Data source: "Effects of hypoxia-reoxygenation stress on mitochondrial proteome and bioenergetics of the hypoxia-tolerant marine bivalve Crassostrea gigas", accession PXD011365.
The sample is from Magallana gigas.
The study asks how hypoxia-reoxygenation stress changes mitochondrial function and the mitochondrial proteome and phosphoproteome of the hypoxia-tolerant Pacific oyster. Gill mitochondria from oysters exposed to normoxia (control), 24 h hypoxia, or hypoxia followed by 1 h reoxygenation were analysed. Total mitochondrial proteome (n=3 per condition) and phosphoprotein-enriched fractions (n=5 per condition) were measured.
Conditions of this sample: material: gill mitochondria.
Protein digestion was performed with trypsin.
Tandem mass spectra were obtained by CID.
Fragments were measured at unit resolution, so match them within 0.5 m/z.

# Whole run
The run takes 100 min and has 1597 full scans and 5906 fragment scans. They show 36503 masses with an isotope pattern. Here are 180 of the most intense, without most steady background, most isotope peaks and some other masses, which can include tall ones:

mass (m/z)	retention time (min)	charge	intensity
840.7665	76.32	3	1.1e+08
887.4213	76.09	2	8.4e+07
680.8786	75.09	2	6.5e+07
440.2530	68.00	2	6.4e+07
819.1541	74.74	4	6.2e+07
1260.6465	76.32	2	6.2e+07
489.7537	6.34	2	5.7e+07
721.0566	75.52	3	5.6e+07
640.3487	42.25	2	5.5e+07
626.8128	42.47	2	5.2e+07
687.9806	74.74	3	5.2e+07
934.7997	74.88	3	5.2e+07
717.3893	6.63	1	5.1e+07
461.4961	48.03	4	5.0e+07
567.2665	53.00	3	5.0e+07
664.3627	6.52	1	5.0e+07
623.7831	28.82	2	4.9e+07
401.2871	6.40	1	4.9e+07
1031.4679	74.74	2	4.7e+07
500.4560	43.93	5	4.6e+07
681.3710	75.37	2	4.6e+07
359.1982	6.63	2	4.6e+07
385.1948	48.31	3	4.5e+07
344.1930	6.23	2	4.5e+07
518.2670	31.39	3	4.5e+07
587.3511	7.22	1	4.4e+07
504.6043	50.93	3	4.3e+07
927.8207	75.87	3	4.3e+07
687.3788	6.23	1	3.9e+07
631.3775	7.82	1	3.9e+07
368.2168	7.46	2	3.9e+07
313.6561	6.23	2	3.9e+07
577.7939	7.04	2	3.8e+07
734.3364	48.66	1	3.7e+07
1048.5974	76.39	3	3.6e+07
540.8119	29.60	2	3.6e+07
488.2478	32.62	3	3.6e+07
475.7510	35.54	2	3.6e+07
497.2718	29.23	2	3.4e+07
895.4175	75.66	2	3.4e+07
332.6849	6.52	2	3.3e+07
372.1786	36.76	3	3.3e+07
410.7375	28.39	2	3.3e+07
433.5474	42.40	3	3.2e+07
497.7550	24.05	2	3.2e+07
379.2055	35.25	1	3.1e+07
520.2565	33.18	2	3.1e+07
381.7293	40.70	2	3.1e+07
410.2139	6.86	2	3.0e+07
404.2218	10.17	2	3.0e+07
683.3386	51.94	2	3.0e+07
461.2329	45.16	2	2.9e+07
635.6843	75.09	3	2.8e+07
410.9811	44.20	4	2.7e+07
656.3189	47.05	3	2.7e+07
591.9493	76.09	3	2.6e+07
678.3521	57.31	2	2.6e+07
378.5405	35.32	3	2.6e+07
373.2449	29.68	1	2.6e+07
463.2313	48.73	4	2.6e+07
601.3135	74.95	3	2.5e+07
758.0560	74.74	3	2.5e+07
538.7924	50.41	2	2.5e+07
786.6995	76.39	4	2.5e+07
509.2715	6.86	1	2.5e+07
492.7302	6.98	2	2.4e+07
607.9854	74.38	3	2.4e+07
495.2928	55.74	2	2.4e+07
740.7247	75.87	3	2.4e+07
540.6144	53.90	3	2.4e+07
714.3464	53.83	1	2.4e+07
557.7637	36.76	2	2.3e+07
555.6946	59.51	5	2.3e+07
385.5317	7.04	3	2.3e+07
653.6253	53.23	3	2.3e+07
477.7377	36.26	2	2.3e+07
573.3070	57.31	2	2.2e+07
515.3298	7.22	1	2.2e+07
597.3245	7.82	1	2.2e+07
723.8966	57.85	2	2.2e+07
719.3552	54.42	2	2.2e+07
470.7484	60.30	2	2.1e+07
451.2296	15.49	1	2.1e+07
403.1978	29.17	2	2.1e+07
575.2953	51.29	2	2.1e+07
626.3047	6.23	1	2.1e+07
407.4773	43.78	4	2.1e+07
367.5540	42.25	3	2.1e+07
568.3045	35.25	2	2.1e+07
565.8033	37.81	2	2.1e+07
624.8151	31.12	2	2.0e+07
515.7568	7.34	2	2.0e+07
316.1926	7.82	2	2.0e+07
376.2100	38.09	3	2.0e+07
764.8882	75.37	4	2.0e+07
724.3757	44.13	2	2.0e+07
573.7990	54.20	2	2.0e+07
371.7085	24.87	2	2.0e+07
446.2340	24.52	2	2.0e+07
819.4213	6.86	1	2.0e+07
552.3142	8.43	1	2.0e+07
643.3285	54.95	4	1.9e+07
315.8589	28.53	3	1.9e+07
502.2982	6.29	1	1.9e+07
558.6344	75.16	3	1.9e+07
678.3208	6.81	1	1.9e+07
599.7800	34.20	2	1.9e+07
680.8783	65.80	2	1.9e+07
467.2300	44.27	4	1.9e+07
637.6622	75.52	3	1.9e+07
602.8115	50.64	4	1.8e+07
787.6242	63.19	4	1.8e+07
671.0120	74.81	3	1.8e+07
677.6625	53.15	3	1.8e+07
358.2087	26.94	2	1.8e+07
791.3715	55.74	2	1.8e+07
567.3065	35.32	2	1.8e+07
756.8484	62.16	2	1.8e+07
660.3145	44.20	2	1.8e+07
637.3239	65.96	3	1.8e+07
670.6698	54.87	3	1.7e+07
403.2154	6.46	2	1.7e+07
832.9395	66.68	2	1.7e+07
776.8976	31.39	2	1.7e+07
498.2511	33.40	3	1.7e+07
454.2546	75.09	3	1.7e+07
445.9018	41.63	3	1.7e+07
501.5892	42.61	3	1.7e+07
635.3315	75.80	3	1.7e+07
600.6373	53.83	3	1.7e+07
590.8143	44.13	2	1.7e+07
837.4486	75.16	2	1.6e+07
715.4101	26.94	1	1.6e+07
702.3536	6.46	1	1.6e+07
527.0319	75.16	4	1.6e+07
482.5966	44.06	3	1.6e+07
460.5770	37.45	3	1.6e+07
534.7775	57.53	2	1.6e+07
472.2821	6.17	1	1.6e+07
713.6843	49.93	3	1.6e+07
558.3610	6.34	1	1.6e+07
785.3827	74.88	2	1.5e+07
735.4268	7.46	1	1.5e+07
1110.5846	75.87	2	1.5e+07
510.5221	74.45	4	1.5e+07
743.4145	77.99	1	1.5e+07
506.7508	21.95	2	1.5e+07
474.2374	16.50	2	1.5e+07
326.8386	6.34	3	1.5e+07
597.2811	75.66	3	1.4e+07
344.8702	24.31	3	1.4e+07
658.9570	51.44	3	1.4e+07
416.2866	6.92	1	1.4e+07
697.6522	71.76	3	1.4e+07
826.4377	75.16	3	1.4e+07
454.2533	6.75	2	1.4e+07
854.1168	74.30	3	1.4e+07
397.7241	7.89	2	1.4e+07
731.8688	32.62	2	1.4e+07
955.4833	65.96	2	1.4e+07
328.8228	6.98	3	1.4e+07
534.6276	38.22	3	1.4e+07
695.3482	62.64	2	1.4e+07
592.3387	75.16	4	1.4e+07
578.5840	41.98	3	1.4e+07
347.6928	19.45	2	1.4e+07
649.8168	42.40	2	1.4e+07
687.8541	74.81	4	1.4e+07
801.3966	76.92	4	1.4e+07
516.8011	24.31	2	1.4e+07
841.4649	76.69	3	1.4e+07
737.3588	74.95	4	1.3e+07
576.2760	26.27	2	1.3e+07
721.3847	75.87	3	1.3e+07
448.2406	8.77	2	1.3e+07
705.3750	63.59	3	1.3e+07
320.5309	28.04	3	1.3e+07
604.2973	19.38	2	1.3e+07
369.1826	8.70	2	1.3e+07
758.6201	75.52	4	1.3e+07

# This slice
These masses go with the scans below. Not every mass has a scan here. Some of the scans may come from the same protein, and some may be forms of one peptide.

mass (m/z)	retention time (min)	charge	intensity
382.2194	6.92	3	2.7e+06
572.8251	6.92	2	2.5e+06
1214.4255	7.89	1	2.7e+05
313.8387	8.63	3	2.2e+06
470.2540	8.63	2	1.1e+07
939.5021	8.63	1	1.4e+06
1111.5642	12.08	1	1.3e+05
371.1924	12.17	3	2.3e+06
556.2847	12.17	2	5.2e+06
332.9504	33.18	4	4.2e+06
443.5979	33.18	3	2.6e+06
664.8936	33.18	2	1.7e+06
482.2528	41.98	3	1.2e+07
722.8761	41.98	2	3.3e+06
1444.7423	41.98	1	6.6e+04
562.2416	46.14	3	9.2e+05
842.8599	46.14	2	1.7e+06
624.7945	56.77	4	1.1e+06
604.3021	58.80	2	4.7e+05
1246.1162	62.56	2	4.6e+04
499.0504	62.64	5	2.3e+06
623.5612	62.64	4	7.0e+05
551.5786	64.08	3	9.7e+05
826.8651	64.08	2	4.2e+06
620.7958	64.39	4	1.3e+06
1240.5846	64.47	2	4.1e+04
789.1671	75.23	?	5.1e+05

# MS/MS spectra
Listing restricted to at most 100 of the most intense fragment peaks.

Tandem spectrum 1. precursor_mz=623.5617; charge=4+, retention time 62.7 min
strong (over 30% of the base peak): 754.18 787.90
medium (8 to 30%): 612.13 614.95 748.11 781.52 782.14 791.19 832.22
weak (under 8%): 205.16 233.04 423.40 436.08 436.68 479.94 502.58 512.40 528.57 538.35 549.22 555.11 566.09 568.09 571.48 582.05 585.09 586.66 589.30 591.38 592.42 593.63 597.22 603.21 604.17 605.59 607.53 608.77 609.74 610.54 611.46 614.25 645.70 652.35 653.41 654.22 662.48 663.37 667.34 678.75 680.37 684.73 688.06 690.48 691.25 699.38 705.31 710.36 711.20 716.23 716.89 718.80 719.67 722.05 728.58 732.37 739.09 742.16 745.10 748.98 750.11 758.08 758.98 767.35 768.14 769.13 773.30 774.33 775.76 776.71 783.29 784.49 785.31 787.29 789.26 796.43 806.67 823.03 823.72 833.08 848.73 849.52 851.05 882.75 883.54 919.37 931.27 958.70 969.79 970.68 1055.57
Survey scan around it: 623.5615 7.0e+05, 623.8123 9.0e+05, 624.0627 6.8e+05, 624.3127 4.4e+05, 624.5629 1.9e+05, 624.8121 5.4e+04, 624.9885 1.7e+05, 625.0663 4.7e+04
Annotation: 423.40 y3 +YLK; 767.35 y12^2; 832.22 y13^2 +E; 754.18 y18^3; 662.48 b11^2; 784.49 b13^2 +LM; 781.52 y19-H2O^3; 748.11 y18-H2O^3 or y18-NH3^3
First choice: MTIREPTELDHLMKEEDYLK (99%)
Source protein: Glycine cleavage system H protein (A0A8W8JYW2, Magallana gigas)

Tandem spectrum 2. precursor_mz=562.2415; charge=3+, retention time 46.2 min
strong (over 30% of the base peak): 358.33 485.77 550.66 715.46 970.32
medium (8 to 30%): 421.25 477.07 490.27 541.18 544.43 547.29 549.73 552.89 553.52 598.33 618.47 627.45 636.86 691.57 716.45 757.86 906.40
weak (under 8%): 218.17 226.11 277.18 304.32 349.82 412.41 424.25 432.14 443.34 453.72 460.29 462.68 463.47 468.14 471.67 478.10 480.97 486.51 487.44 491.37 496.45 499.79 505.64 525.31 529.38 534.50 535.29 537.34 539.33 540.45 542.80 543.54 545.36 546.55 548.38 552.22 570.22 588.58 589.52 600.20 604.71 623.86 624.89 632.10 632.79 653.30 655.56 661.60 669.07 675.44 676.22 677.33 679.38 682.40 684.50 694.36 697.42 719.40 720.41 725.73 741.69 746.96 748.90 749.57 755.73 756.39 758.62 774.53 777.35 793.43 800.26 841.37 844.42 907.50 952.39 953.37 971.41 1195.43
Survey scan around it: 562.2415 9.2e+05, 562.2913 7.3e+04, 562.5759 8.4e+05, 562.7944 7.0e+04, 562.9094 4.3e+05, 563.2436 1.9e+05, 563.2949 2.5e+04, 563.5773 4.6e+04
Annotation: 304.32 y2 +ER; 490.27 y3 +W; 618.47 y4 +Q; 715.46 y5 +P; 358.33 y5^2; 844.42 y6 +E; 627.45 y9^2 +DM[+15.9949]M[+15.9949]; 757.86 y11^2 +FN; 432.14 b4; 547.29 b5 +D; 694.36 b6 +M[+15.9949]; 841.37 b7 +M[+15.9949]; 421.25 b7^2; 970.32 b8 +E; 485.77 b8^2; 1195.43 b10 +PQ; 598.33 b10^2; 691.57 b11^2 +W; 491.37 y3 13C; 716.45 y5 13C; 971.41 b8 13C
First choice: VAFNDM[+15.9949]M[+15.9949]EPQWER (99%)
Source protein: MICOS complex subunit (A0A8W8L7J2, Magallana gigas)

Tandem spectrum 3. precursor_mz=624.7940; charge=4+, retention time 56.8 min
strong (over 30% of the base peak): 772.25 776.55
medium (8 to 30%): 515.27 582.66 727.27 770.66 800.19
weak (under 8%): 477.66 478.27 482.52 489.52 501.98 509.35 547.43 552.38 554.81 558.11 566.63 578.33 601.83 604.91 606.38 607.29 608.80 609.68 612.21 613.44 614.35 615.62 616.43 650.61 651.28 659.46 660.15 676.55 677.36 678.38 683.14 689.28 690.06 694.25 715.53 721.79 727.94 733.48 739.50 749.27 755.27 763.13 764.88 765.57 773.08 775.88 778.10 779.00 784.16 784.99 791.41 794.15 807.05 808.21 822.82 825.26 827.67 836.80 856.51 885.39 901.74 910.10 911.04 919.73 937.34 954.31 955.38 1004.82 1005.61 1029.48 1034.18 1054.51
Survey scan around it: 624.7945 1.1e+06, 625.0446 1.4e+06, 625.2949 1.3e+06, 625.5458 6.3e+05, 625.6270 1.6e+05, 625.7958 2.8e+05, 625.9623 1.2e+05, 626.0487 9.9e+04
Annotation: 659.46 y10^2; 772.25 y12^2 +PQ; 515.27 y12^3; 727.27 y17^3; 800.19 y19^3 +AF; 825.26 b7; 954.31 b8 +E; 937.34 b8-NH3; 955.38 b8 13C
First choice: VAFNDM[+15.9949]MEPQWERIEDVKDK (60%) / VAFNDMM[+15.9949]EPQWERIEDVKDK (35%)
Source protein: MICOS complex subunit (A0A8W8L7J2, Magallana gigas)

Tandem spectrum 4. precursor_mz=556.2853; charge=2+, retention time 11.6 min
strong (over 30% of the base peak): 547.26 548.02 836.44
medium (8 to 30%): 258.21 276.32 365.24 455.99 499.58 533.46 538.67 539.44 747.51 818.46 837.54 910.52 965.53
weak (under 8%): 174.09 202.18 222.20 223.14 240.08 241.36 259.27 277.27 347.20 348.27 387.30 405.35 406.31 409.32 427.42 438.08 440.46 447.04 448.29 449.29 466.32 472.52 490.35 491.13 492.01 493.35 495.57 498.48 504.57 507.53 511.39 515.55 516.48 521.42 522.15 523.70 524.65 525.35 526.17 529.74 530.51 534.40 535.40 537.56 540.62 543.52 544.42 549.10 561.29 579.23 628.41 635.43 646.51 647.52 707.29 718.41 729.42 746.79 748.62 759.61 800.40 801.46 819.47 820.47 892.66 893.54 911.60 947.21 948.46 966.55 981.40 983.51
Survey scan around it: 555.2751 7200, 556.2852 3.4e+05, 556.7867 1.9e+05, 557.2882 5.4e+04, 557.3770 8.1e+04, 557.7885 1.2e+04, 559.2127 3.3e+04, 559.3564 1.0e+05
Annotation: 276.32 y2 +EK; 405.35 y3 +E; 533.46 y4 +K; 646.51 y5 +L; 747.51 y6 +T; 910.52 y7 +Y; 455.99 y7^2; 499.58 y8^2 +S; 202.18 b2 +NS; 365.24 b3 +Y; 466.32 b4 +T; 836.44 b7 +LKE; 965.53 b8 +E; 387.30 y3-H2O; 729.42 y6-H2O; 892.66 y7-H2O; 347.20 b3-H2O; 448.29 b4-H2O; 818.46 b7-H2O; 258.21 y2-H2O or y4-H2O^2; 547.26 precursor-H2O^2; 406.31 y3 13C; 534.40 y4 13C; 647.52 y5 13C; 748.62 y6 13C; 837.54 b7 13C; 911.60 y7 13C; 966.55 b8 13C
First choice: NSYTLKEEK (99%)
Source protein: MICOS complex subunit (A0A8W8L7J2, Magallana gigas)

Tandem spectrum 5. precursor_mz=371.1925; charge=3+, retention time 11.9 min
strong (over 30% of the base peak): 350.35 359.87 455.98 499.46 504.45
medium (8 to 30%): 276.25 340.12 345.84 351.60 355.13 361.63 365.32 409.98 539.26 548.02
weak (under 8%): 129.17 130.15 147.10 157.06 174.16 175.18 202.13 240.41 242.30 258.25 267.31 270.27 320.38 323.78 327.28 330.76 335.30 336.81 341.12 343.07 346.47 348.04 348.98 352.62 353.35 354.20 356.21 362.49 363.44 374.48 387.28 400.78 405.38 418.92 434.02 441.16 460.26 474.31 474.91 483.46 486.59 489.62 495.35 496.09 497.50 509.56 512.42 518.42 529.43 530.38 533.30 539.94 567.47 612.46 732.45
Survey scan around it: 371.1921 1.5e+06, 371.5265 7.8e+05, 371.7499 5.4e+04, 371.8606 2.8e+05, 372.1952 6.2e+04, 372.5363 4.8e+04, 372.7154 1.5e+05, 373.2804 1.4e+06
The same neutral mass as scan 4, at another charge and at about the same time. Recurring here: scan 4's b2, y2, y3, y7^2 and y8^2.
Annotation: 147.10 y1 +K; 276.25 y2 +E; 405.38 y3 +E; 374.48 y6^2 +TLK; 455.98 y7^2 +Y; 499.46 y8^2 +S; 202.13 b2 +NS; 418.92 b7^2; 483.46 b8^2 +E; 129.17 y1-H2O; 409.98 b7-H2O^2; 174.16 a2
First choice: NSYTLKEEK (99%)
Source protein: MICOS complex subunit (A0A8W8L7J2, Magallana gigas)

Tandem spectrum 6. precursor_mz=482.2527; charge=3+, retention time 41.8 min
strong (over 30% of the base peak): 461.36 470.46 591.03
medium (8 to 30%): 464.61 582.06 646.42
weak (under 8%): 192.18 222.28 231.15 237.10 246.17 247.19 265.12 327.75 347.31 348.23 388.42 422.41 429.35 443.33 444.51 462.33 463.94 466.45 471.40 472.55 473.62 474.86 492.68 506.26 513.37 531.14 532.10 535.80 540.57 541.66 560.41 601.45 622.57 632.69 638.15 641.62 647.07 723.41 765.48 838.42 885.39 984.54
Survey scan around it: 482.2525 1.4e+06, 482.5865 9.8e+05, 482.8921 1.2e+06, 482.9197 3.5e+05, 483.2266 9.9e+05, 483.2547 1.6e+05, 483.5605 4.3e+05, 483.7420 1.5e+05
Annotation: 347.31 y3 +TAR; 461.36 y4 +N; 838.42 y7 +DYV; 540.57 y9^2 +LK; 591.03 y10^2 +T; 641.62 y11^2 +T; 265.12 b2 +YT; 885.39 b7; 582.06 y10-H2O^2; 237.10 a2; 462.33 y4 13C
First choice: YTTLKDYVNTAR (99%)
Source protein: MICOS complex subunit (A0A8W8L7J2, Magallana gigas)

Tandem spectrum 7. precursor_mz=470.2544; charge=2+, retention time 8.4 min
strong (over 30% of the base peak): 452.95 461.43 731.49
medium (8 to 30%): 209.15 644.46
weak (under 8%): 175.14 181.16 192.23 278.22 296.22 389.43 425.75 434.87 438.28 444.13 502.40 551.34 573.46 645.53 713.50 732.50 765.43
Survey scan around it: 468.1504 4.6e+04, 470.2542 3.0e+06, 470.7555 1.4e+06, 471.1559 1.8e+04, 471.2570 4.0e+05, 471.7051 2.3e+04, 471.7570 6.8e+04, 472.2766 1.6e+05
Annotation: 502.40 y4; 573.46 y5 +A; 644.46 y6 +A; 731.49 y7 +S; 434.87 y8^2 +H; 209.15 b2 +AH; 296.22 b3 +S; 438.28 b5 +AA; 551.34 b6 +L; 765.43 b8 +VD; 713.50 y7-H2O; 192.23 b2-NH3; 278.22 b3-H2O; 181.16 a2; 461.43 precursor-H2O^2; 645.53 y6 13C; 732.50 y7 13C
First choice: AHSAALVDR (99%)
Source protein: MICOS complex subunit (A0A8W8L7J2, Magallana gigas)

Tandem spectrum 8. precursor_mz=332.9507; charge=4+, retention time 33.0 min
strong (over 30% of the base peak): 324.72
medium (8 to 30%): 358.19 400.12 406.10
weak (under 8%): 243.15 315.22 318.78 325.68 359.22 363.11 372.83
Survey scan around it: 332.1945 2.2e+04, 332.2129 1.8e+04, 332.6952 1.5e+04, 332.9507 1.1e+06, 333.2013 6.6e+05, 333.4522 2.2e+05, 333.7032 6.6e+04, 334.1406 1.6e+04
Annotation: 324.72 y9^3; 358.19 b3 +IED; 400.12 y11-H2O^3; 406.10 y11^3 or b7-H2O^2; 359.22 b3 13C
First choice: IEDVKDKIAIGK (90%)
Source protein: MICOS complex subunit (A0A8W8L7J2, Magallana gigas)

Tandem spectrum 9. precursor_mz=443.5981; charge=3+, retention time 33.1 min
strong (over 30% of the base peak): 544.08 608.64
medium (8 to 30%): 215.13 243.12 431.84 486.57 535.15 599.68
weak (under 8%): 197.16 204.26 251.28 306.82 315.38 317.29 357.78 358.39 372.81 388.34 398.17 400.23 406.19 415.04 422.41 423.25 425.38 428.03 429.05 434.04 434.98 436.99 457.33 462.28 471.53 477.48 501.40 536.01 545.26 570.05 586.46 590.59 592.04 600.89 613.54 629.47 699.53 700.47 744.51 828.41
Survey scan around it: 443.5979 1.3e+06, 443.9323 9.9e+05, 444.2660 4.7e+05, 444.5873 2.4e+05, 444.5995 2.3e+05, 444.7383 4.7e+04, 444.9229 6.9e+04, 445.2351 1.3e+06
Annotation: 388.34 y4; 501.40 y5 +I; 315.38 y6^2 +K; 486.57 y9^2 +VKD; 544.08 y10^2 +D; 608.64 y11^2 +E; 243.12 b2 +IE; 358.39 b3 +D; 828.41 b7; 471.53 b8^2 +I; 477.48 y9-H2O^2; 535.15 y10-H2O^2; 599.68 y11-H2O^2; 215.13 a2
First choice: IEDVKDKIAIGK (99%)
Source protein: MICOS complex subunit (A0A8W8L7J2, Magallana gigas)

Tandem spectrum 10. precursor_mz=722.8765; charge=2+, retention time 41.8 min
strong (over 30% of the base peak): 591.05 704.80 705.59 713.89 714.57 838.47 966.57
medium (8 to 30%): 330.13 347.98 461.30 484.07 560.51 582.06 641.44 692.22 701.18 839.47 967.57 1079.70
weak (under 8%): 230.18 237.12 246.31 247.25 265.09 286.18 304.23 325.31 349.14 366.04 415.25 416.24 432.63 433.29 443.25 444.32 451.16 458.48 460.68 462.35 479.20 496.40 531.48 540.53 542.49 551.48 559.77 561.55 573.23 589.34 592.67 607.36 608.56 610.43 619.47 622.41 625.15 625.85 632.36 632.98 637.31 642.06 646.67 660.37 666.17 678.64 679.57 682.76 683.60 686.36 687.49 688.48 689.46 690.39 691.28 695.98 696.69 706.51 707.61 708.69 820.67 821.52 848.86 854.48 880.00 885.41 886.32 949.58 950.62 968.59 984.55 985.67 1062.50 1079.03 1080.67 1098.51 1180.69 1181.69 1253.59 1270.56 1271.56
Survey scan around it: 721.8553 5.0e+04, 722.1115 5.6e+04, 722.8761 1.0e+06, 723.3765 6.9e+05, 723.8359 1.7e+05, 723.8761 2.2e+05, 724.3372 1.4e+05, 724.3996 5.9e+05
Same neutral mass as scan 6, at another charge and at about the same time. Shared peaks include scan 6's b2, b7, y7, y9^2, y10^2 and y11^2.
Annotation: 560.51 y5; 838.47 y7 +DY; 966.57 y8 +K; 1079.70 y9 +L; 540.53 y9^2; 1180.69 y10 +T; 591.05 y10^2; 641.44 y11^2 +T; 265.09 b2 +YT; 479.20 b4 +TL; 607.36 b5 +K; 885.41 b7 +DY; 984.55 b8 +V; 1270.56 b11 +NTA; 444.32 y4-NH3; 949.58 y8-NH3; 582.06 y10-H2O^2; 247.25 b2-H2O; 461.30 y4 or b4-H2O; 484.07 y8^2 or b8-H2O^2; 713.89 precursor-H2O^2; 561.55 y5 13C; 608.56 b5 13C; 839.47 y7 13C; 950.62 y8-NH3 13C; 985.67 b8 13C; 1271.56 b11 13C
First choice: YTTLKDYVNTAR (99%)
Source protein: MICOS complex subunit (A0A8W8L7J2, Magallana gigas)

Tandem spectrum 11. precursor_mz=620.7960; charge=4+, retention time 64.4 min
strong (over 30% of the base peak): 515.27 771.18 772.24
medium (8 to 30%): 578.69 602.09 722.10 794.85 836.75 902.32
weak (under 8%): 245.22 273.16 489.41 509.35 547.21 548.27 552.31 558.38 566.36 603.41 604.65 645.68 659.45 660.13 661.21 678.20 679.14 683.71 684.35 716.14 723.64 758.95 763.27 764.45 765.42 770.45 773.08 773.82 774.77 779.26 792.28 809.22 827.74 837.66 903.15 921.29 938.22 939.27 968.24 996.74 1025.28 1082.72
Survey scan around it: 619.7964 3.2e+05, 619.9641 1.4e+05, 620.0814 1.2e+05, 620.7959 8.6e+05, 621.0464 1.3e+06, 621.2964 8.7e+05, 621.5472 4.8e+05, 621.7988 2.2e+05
Annotation: 659.45 y10^2; 723.64 y11^2 +Q; 515.27 y12^3 +P; 836.75 y13^2 +E; 902.32 y14^2 +M; 602.09 y14^3; 1025.28 y16^2 +DM; 722.10 y17^3 +N; 794.85 y19^3 +AF; 547.21 b5; 678.20 b6 +M; 938.22 b8 +ME; 660.13 b6-H2O; 921.29 b8-NH3; 548.27 b5 13C; 679.14 b6 13C; 939.27 b8 13C
First choice: VAFNDMMEPQWERIEDVKDK (99%)
Source protein: MICOS complex subunit (A0A8W8L7J2, Magallana gigas)

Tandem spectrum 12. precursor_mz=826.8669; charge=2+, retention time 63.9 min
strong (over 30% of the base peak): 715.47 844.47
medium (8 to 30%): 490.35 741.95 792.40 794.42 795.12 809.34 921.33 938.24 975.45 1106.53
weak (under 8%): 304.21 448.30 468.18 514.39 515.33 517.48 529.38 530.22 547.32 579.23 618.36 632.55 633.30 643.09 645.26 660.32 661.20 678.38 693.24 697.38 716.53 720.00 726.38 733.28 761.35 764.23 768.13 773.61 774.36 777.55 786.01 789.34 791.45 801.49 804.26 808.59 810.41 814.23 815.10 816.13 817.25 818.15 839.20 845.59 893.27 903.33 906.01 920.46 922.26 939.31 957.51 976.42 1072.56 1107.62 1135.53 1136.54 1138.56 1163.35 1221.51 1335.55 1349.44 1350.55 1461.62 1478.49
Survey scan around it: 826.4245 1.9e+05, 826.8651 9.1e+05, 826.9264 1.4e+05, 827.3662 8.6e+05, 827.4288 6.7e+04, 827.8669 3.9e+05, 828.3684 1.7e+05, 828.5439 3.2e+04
Relative to scan 2, the neutral mass is about 31.98 Da lighter. Shared peaks include scan 2's b5, y2, y3, y5 and y6. Moved by the same mass, divided by the ion's charge: scan 2's b7 to 809.34, b8 to 938.24, b10 to 1163.35, y11^2 to 741.95.
Annotation: 304.21 y2 +ER; 490.35 y3 +W; 715.47 y5 +PQ; 844.47 y6 +E; 975.45 y7 +M; 1106.53 y8 +M; 1221.51 y9 +D; 1335.55 y10 +N; 741.95 y11^2 +F; 547.32 b5; 678.38 b6 +M; 809.34 b7 +M; 938.24 b8 +E; 1163.35 b10 +PQ; 1349.44 b11 +W; 1478.49 b12 +E; 660.32 b6-H2O; 661.20 b6-NH3; 791.45 b7-H2O; 792.40 b7-NH3; 920.46 b8-H2O; 921.33 b8-NH3; 1135.53 a10; 716.53 y5 13C; 810.41 b7 13C; 845.59 y6 13C; 922.26 b8-NH3 13C; 939.31 b8 13C; 976.42 y7 13C; 1107.62 y8 13C; 1350.55 b11 13C
First choice: VAFNDMMEPQWER (99%)
Source protein: MICOS complex subunit (A0A8W8L7J2, Magallana gigas)

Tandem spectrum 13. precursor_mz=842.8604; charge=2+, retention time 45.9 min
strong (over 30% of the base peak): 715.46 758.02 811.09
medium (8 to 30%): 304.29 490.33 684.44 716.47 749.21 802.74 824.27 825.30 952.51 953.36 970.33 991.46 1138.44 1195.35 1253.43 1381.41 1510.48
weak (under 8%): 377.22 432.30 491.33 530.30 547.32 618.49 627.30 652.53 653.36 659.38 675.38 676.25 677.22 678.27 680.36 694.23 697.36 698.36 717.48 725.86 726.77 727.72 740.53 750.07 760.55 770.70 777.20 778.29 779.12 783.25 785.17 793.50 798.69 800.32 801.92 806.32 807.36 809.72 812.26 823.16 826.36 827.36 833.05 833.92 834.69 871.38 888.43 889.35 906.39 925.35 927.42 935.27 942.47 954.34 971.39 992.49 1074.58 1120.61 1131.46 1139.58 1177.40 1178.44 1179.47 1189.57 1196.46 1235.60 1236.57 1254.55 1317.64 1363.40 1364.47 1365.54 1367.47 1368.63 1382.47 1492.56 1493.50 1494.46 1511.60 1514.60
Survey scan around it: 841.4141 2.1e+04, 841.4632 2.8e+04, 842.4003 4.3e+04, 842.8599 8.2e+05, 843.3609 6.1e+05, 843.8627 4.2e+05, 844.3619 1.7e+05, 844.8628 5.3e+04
The same neutral mass as scan 2, in a different charge state and at about the same time. Shared peaks include that scan's b5, b6, b8, b10, y2, y3, y5 and y11^2.
Annotation: 304.29 y2 +ER; 490.33 y3 +W; 715.46 y5 +PQ; 991.46 y7 +M[+15.9949]E; 1138.44 y8 +M[+15.9949]; 1253.43 y9 +D; 1367.47 y10 +N; 684.44 y10^2; 758.02 y11^2 +F; 793.50 y12^2 +A; 547.32 b5; 694.23 b6 +M[+15.9949]; 970.33 b8 +M[+15.9949]E; 1195.35 b10 +PQ; 1381.41 b11 +W; 1510.48 b12 +E; 697.36 y5-H2O; 676.25 b6-H2O; 677.22 b6-NH3; 823.16 b7-H2O; 824.27 b7-NH3; 952.51 b8-H2O; 953.36 b8-NH3; 1177.40 b10-H2O; 1178.44 b10-NH3; 1363.40 b11-H2O; 1364.47 b11-NH3; 1492.56 b12-H2O; 1493.50 b12-NH3; 833.92 precursor-H2O^2; 491.33 y3 13C; 678.27 b6-NH3 13C; 716.47 y5 13C; 954.34 b8-NH3 13C; 971.39 b8 13C; 992.49 y7 13C; 1139.58 y8 13C; 1179.47 b10-NH3 13C; 1196.46 b10 13C; 1254.55 y9 13C; 1365.54 b11-NH3 13C; 1368.63 y10 13C; 1382.47 b11 13C; 1494.46 b12-NH3 13C; 1511.60 b12 13C
First choice: VAFNDM[+15.9949]M[+15.9949]EPQWER (99%)
Source protein: MICOS complex subunit (A0A8W8L7J2, Magallana gigas)

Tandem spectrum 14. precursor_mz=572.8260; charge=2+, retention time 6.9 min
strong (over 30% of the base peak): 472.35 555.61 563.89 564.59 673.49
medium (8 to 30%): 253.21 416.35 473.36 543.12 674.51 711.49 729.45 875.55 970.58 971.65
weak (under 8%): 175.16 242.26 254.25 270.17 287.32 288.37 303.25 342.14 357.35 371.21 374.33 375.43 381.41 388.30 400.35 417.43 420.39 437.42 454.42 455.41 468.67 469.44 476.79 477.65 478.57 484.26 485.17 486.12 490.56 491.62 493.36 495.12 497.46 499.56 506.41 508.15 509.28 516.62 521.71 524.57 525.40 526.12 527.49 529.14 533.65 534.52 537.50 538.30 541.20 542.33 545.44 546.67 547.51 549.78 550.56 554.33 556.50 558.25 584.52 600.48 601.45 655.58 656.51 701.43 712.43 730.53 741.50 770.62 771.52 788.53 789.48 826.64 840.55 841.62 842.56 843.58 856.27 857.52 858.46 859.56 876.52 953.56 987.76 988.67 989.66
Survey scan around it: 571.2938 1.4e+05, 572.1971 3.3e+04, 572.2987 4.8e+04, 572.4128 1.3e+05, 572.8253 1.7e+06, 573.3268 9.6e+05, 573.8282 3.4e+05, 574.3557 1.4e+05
Annotation: 175.16 y1 +R; 416.35 y3 +LQ; 545.44 y4 +E; 673.49 y5 +K; 788.53 y6 +D; 875.55 y7 +S; 472.35 b4; 600.48 b5 +K; 729.45 b6 +E; 842.56 b7 +L; 970.58 b8 +Q; 656.51 y5-NH3; 857.52 y7-H2O; 253.21 b2-NH3; 454.42 b4-H2O; 711.49 b6-H2O; 953.56 b8-NH3; 242.26 a2; 563.89 precursor-H2O^2; 417.43 y3 13C; 473.36 b4 13C; 601.45 b5 13C; 674.51 y5 13C; 730.53 b6 13C; 789.48 y6 13C; 843.58 b7 13C; 876.52 y7 13C; 971.65 b8 13C
First choice: LRSDKELQR (99%)
Source protein: MICOS complex subunit (A0A8W8L7J2, Magallana gigas)

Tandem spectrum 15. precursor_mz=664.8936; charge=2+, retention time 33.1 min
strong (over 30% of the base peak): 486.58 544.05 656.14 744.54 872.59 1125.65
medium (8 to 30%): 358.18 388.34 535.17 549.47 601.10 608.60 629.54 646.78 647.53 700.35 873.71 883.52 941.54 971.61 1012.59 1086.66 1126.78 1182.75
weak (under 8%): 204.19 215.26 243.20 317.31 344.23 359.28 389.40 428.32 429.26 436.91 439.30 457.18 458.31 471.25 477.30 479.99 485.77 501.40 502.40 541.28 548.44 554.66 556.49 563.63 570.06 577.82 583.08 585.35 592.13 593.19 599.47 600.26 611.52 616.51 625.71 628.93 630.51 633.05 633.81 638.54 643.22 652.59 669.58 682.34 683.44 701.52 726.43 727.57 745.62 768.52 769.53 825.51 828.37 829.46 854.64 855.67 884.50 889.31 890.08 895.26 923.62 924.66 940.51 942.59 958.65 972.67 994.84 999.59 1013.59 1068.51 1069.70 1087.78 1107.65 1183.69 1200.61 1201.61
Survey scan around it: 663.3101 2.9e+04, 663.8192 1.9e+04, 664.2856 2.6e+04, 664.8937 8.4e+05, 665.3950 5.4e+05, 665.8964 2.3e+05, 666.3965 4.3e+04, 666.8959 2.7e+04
The same neutral mass as scan 9, at another charge and at about the same time. Shared peaks include scan 9's b2, b3, b7, y4, y5, y9^2, y10^2 and y11^2.
Annotation: 204.19 y2 +GK; 317.31 y3 +I; 388.34 y4 +A; 501.40 y5 +I; 629.54 y6 +K; 744.54 y7 +D; 872.59 y8 +K; 436.91 y8^2; 971.61 y9 +V; 486.58 y9^2; 1086.66 y10 +D; 544.05 y10^2; 608.60 y11^2 +E; 243.20 b2 +IE; 358.18 b3 +D; 457.18 b4 +V; 585.35 b5 +K; 700.35 b6 +D; 828.37 b7 +K; 941.54 b8 +I; 1012.59 b9 +A; 1125.65 b10 +I; 1182.75 b11 +G; 726.43 y7-H2O; 854.64 y8-H2O; 1069.70 y10-NH3; 439.30 b4-H2O; 682.34 b6-H2O; 923.62 b8-H2O; 1107.65 b10-H2O; 215.26 a2; 429.26 a4; 656.14 precursor-H2O^2; 359.28 b3 13C; 389.40 y4 13C; 502.40 y5 13C; 630.51 y6 13C; 701.52 b6 13C; 727.57 y7-H2O 13C; 745.62 y7 13C; 829.46 b7 13C; 855.67 y8-H2O 13C; 873.71 y8 13C; 924.66 b8-H2O 13C; 942.59 b8 13C; 972.67 y9 13C; 1013.59 b9 13C; 1087.78 y10 13C; 1126.78 b10 13C; 1183.69 b11 13C
First choice: IEDVKDKIAIGK (99%)
Source protein: MICOS complex subunit (A0A8W8L7J2, Magallana gigas)

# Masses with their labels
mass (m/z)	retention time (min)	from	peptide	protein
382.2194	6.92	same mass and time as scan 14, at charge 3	LRSDKELQR	MICOS complex subunit (A0A8W8L7J2)
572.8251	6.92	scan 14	LRSDKELQR	MICOS complex subunit (A0A8W8L7J2)
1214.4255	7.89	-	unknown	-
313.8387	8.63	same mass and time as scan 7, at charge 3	AHSAALVDR	MICOS complex subunit (A0A8W8L7J2)
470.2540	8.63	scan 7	AHSAALVDR	MICOS complex subunit (A0A8W8L7J2)
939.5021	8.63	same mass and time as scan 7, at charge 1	AHSAALVDR	MICOS complex subunit (A0A8W8L7J2)
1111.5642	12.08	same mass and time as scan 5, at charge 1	NSYTLKEEK	MICOS complex subunit (A0A8W8L7J2)
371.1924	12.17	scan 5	NSYTLKEEK	MICOS complex subunit (A0A8W8L7J2)
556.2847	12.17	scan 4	NSYTLKEEK	MICOS complex subunit (A0A8W8L7J2)
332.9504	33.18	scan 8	IEDVKDKIAIGK	MICOS complex subunit (A0A8W8L7J2)
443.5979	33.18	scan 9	IEDVKDKIAIGK	MICOS complex subunit (A0A8W8L7J2)
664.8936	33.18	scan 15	IEDVKDKIAIGK	MICOS complex subunit (A0A8W8L7J2)
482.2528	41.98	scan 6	YTTLKDYVNTAR	MICOS complex subunit (A0A8W8L7J2)
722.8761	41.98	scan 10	YTTLKDYVNTAR	MICOS complex subunit (A0A8W8L7J2)
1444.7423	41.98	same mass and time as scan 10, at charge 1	YTTLKDYVNTAR	MICOS complex subunit (A0A8W8L7J2)
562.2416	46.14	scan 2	VAFNDM[+15.9949]M[+15.9949]EPQWER	MICOS complex subunit (A0A8W8L7J2)
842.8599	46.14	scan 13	VAFNDM[+15.9949]M[+15.9949]EPQWER	MICOS complex subunit (A0A8W8L7J2)
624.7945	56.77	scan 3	VAFNDM[+15.9949]MEPQWERIEDVKDK (site uncertain)	MICOS complex subunit (A0A8W8L7J2)
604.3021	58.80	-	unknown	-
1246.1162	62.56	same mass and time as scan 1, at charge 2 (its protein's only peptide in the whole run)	MTIREPTELDHLMKEEDYLK	Glycine cleavage system H protein (A0A8W8JYW2) (rests on one peptide)
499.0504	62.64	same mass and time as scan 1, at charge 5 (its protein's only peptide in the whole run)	MTIREPTELDHLMKEEDYLK	Glycine cleavage system H protein (A0A8W8JYW2) (rests on one peptide)
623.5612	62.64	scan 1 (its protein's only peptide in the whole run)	MTIREPTELDHLMKEEDYLK	Glycine cleavage system H protein (A0A8W8JYW2) (rests on one peptide)
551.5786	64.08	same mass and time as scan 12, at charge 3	VAFNDMMEPQWER	MICOS complex subunit (A0A8W8L7J2)
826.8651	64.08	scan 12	VAFNDMMEPQWER	MICOS complex subunit (A0A8W8L7J2)
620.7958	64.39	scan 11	VAFNDMMEPQWERIEDVKDK	MICOS complex subunit (A0A8W8L7J2)
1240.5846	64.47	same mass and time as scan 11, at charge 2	VAFNDMMEPQWERIEDVKDK	MICOS complex subunit (A0A8W8L7J2)
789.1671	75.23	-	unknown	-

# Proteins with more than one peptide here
- Scans 2, 3, 4, 5, 6, 7, 8, 9, 10, 11, 12, 13, 14 and 15: 7 peptides of MICOS complex subunit (A0A8W8L7J2, Magallana gigas). These scans cover residues 61-124 of its 194 residues.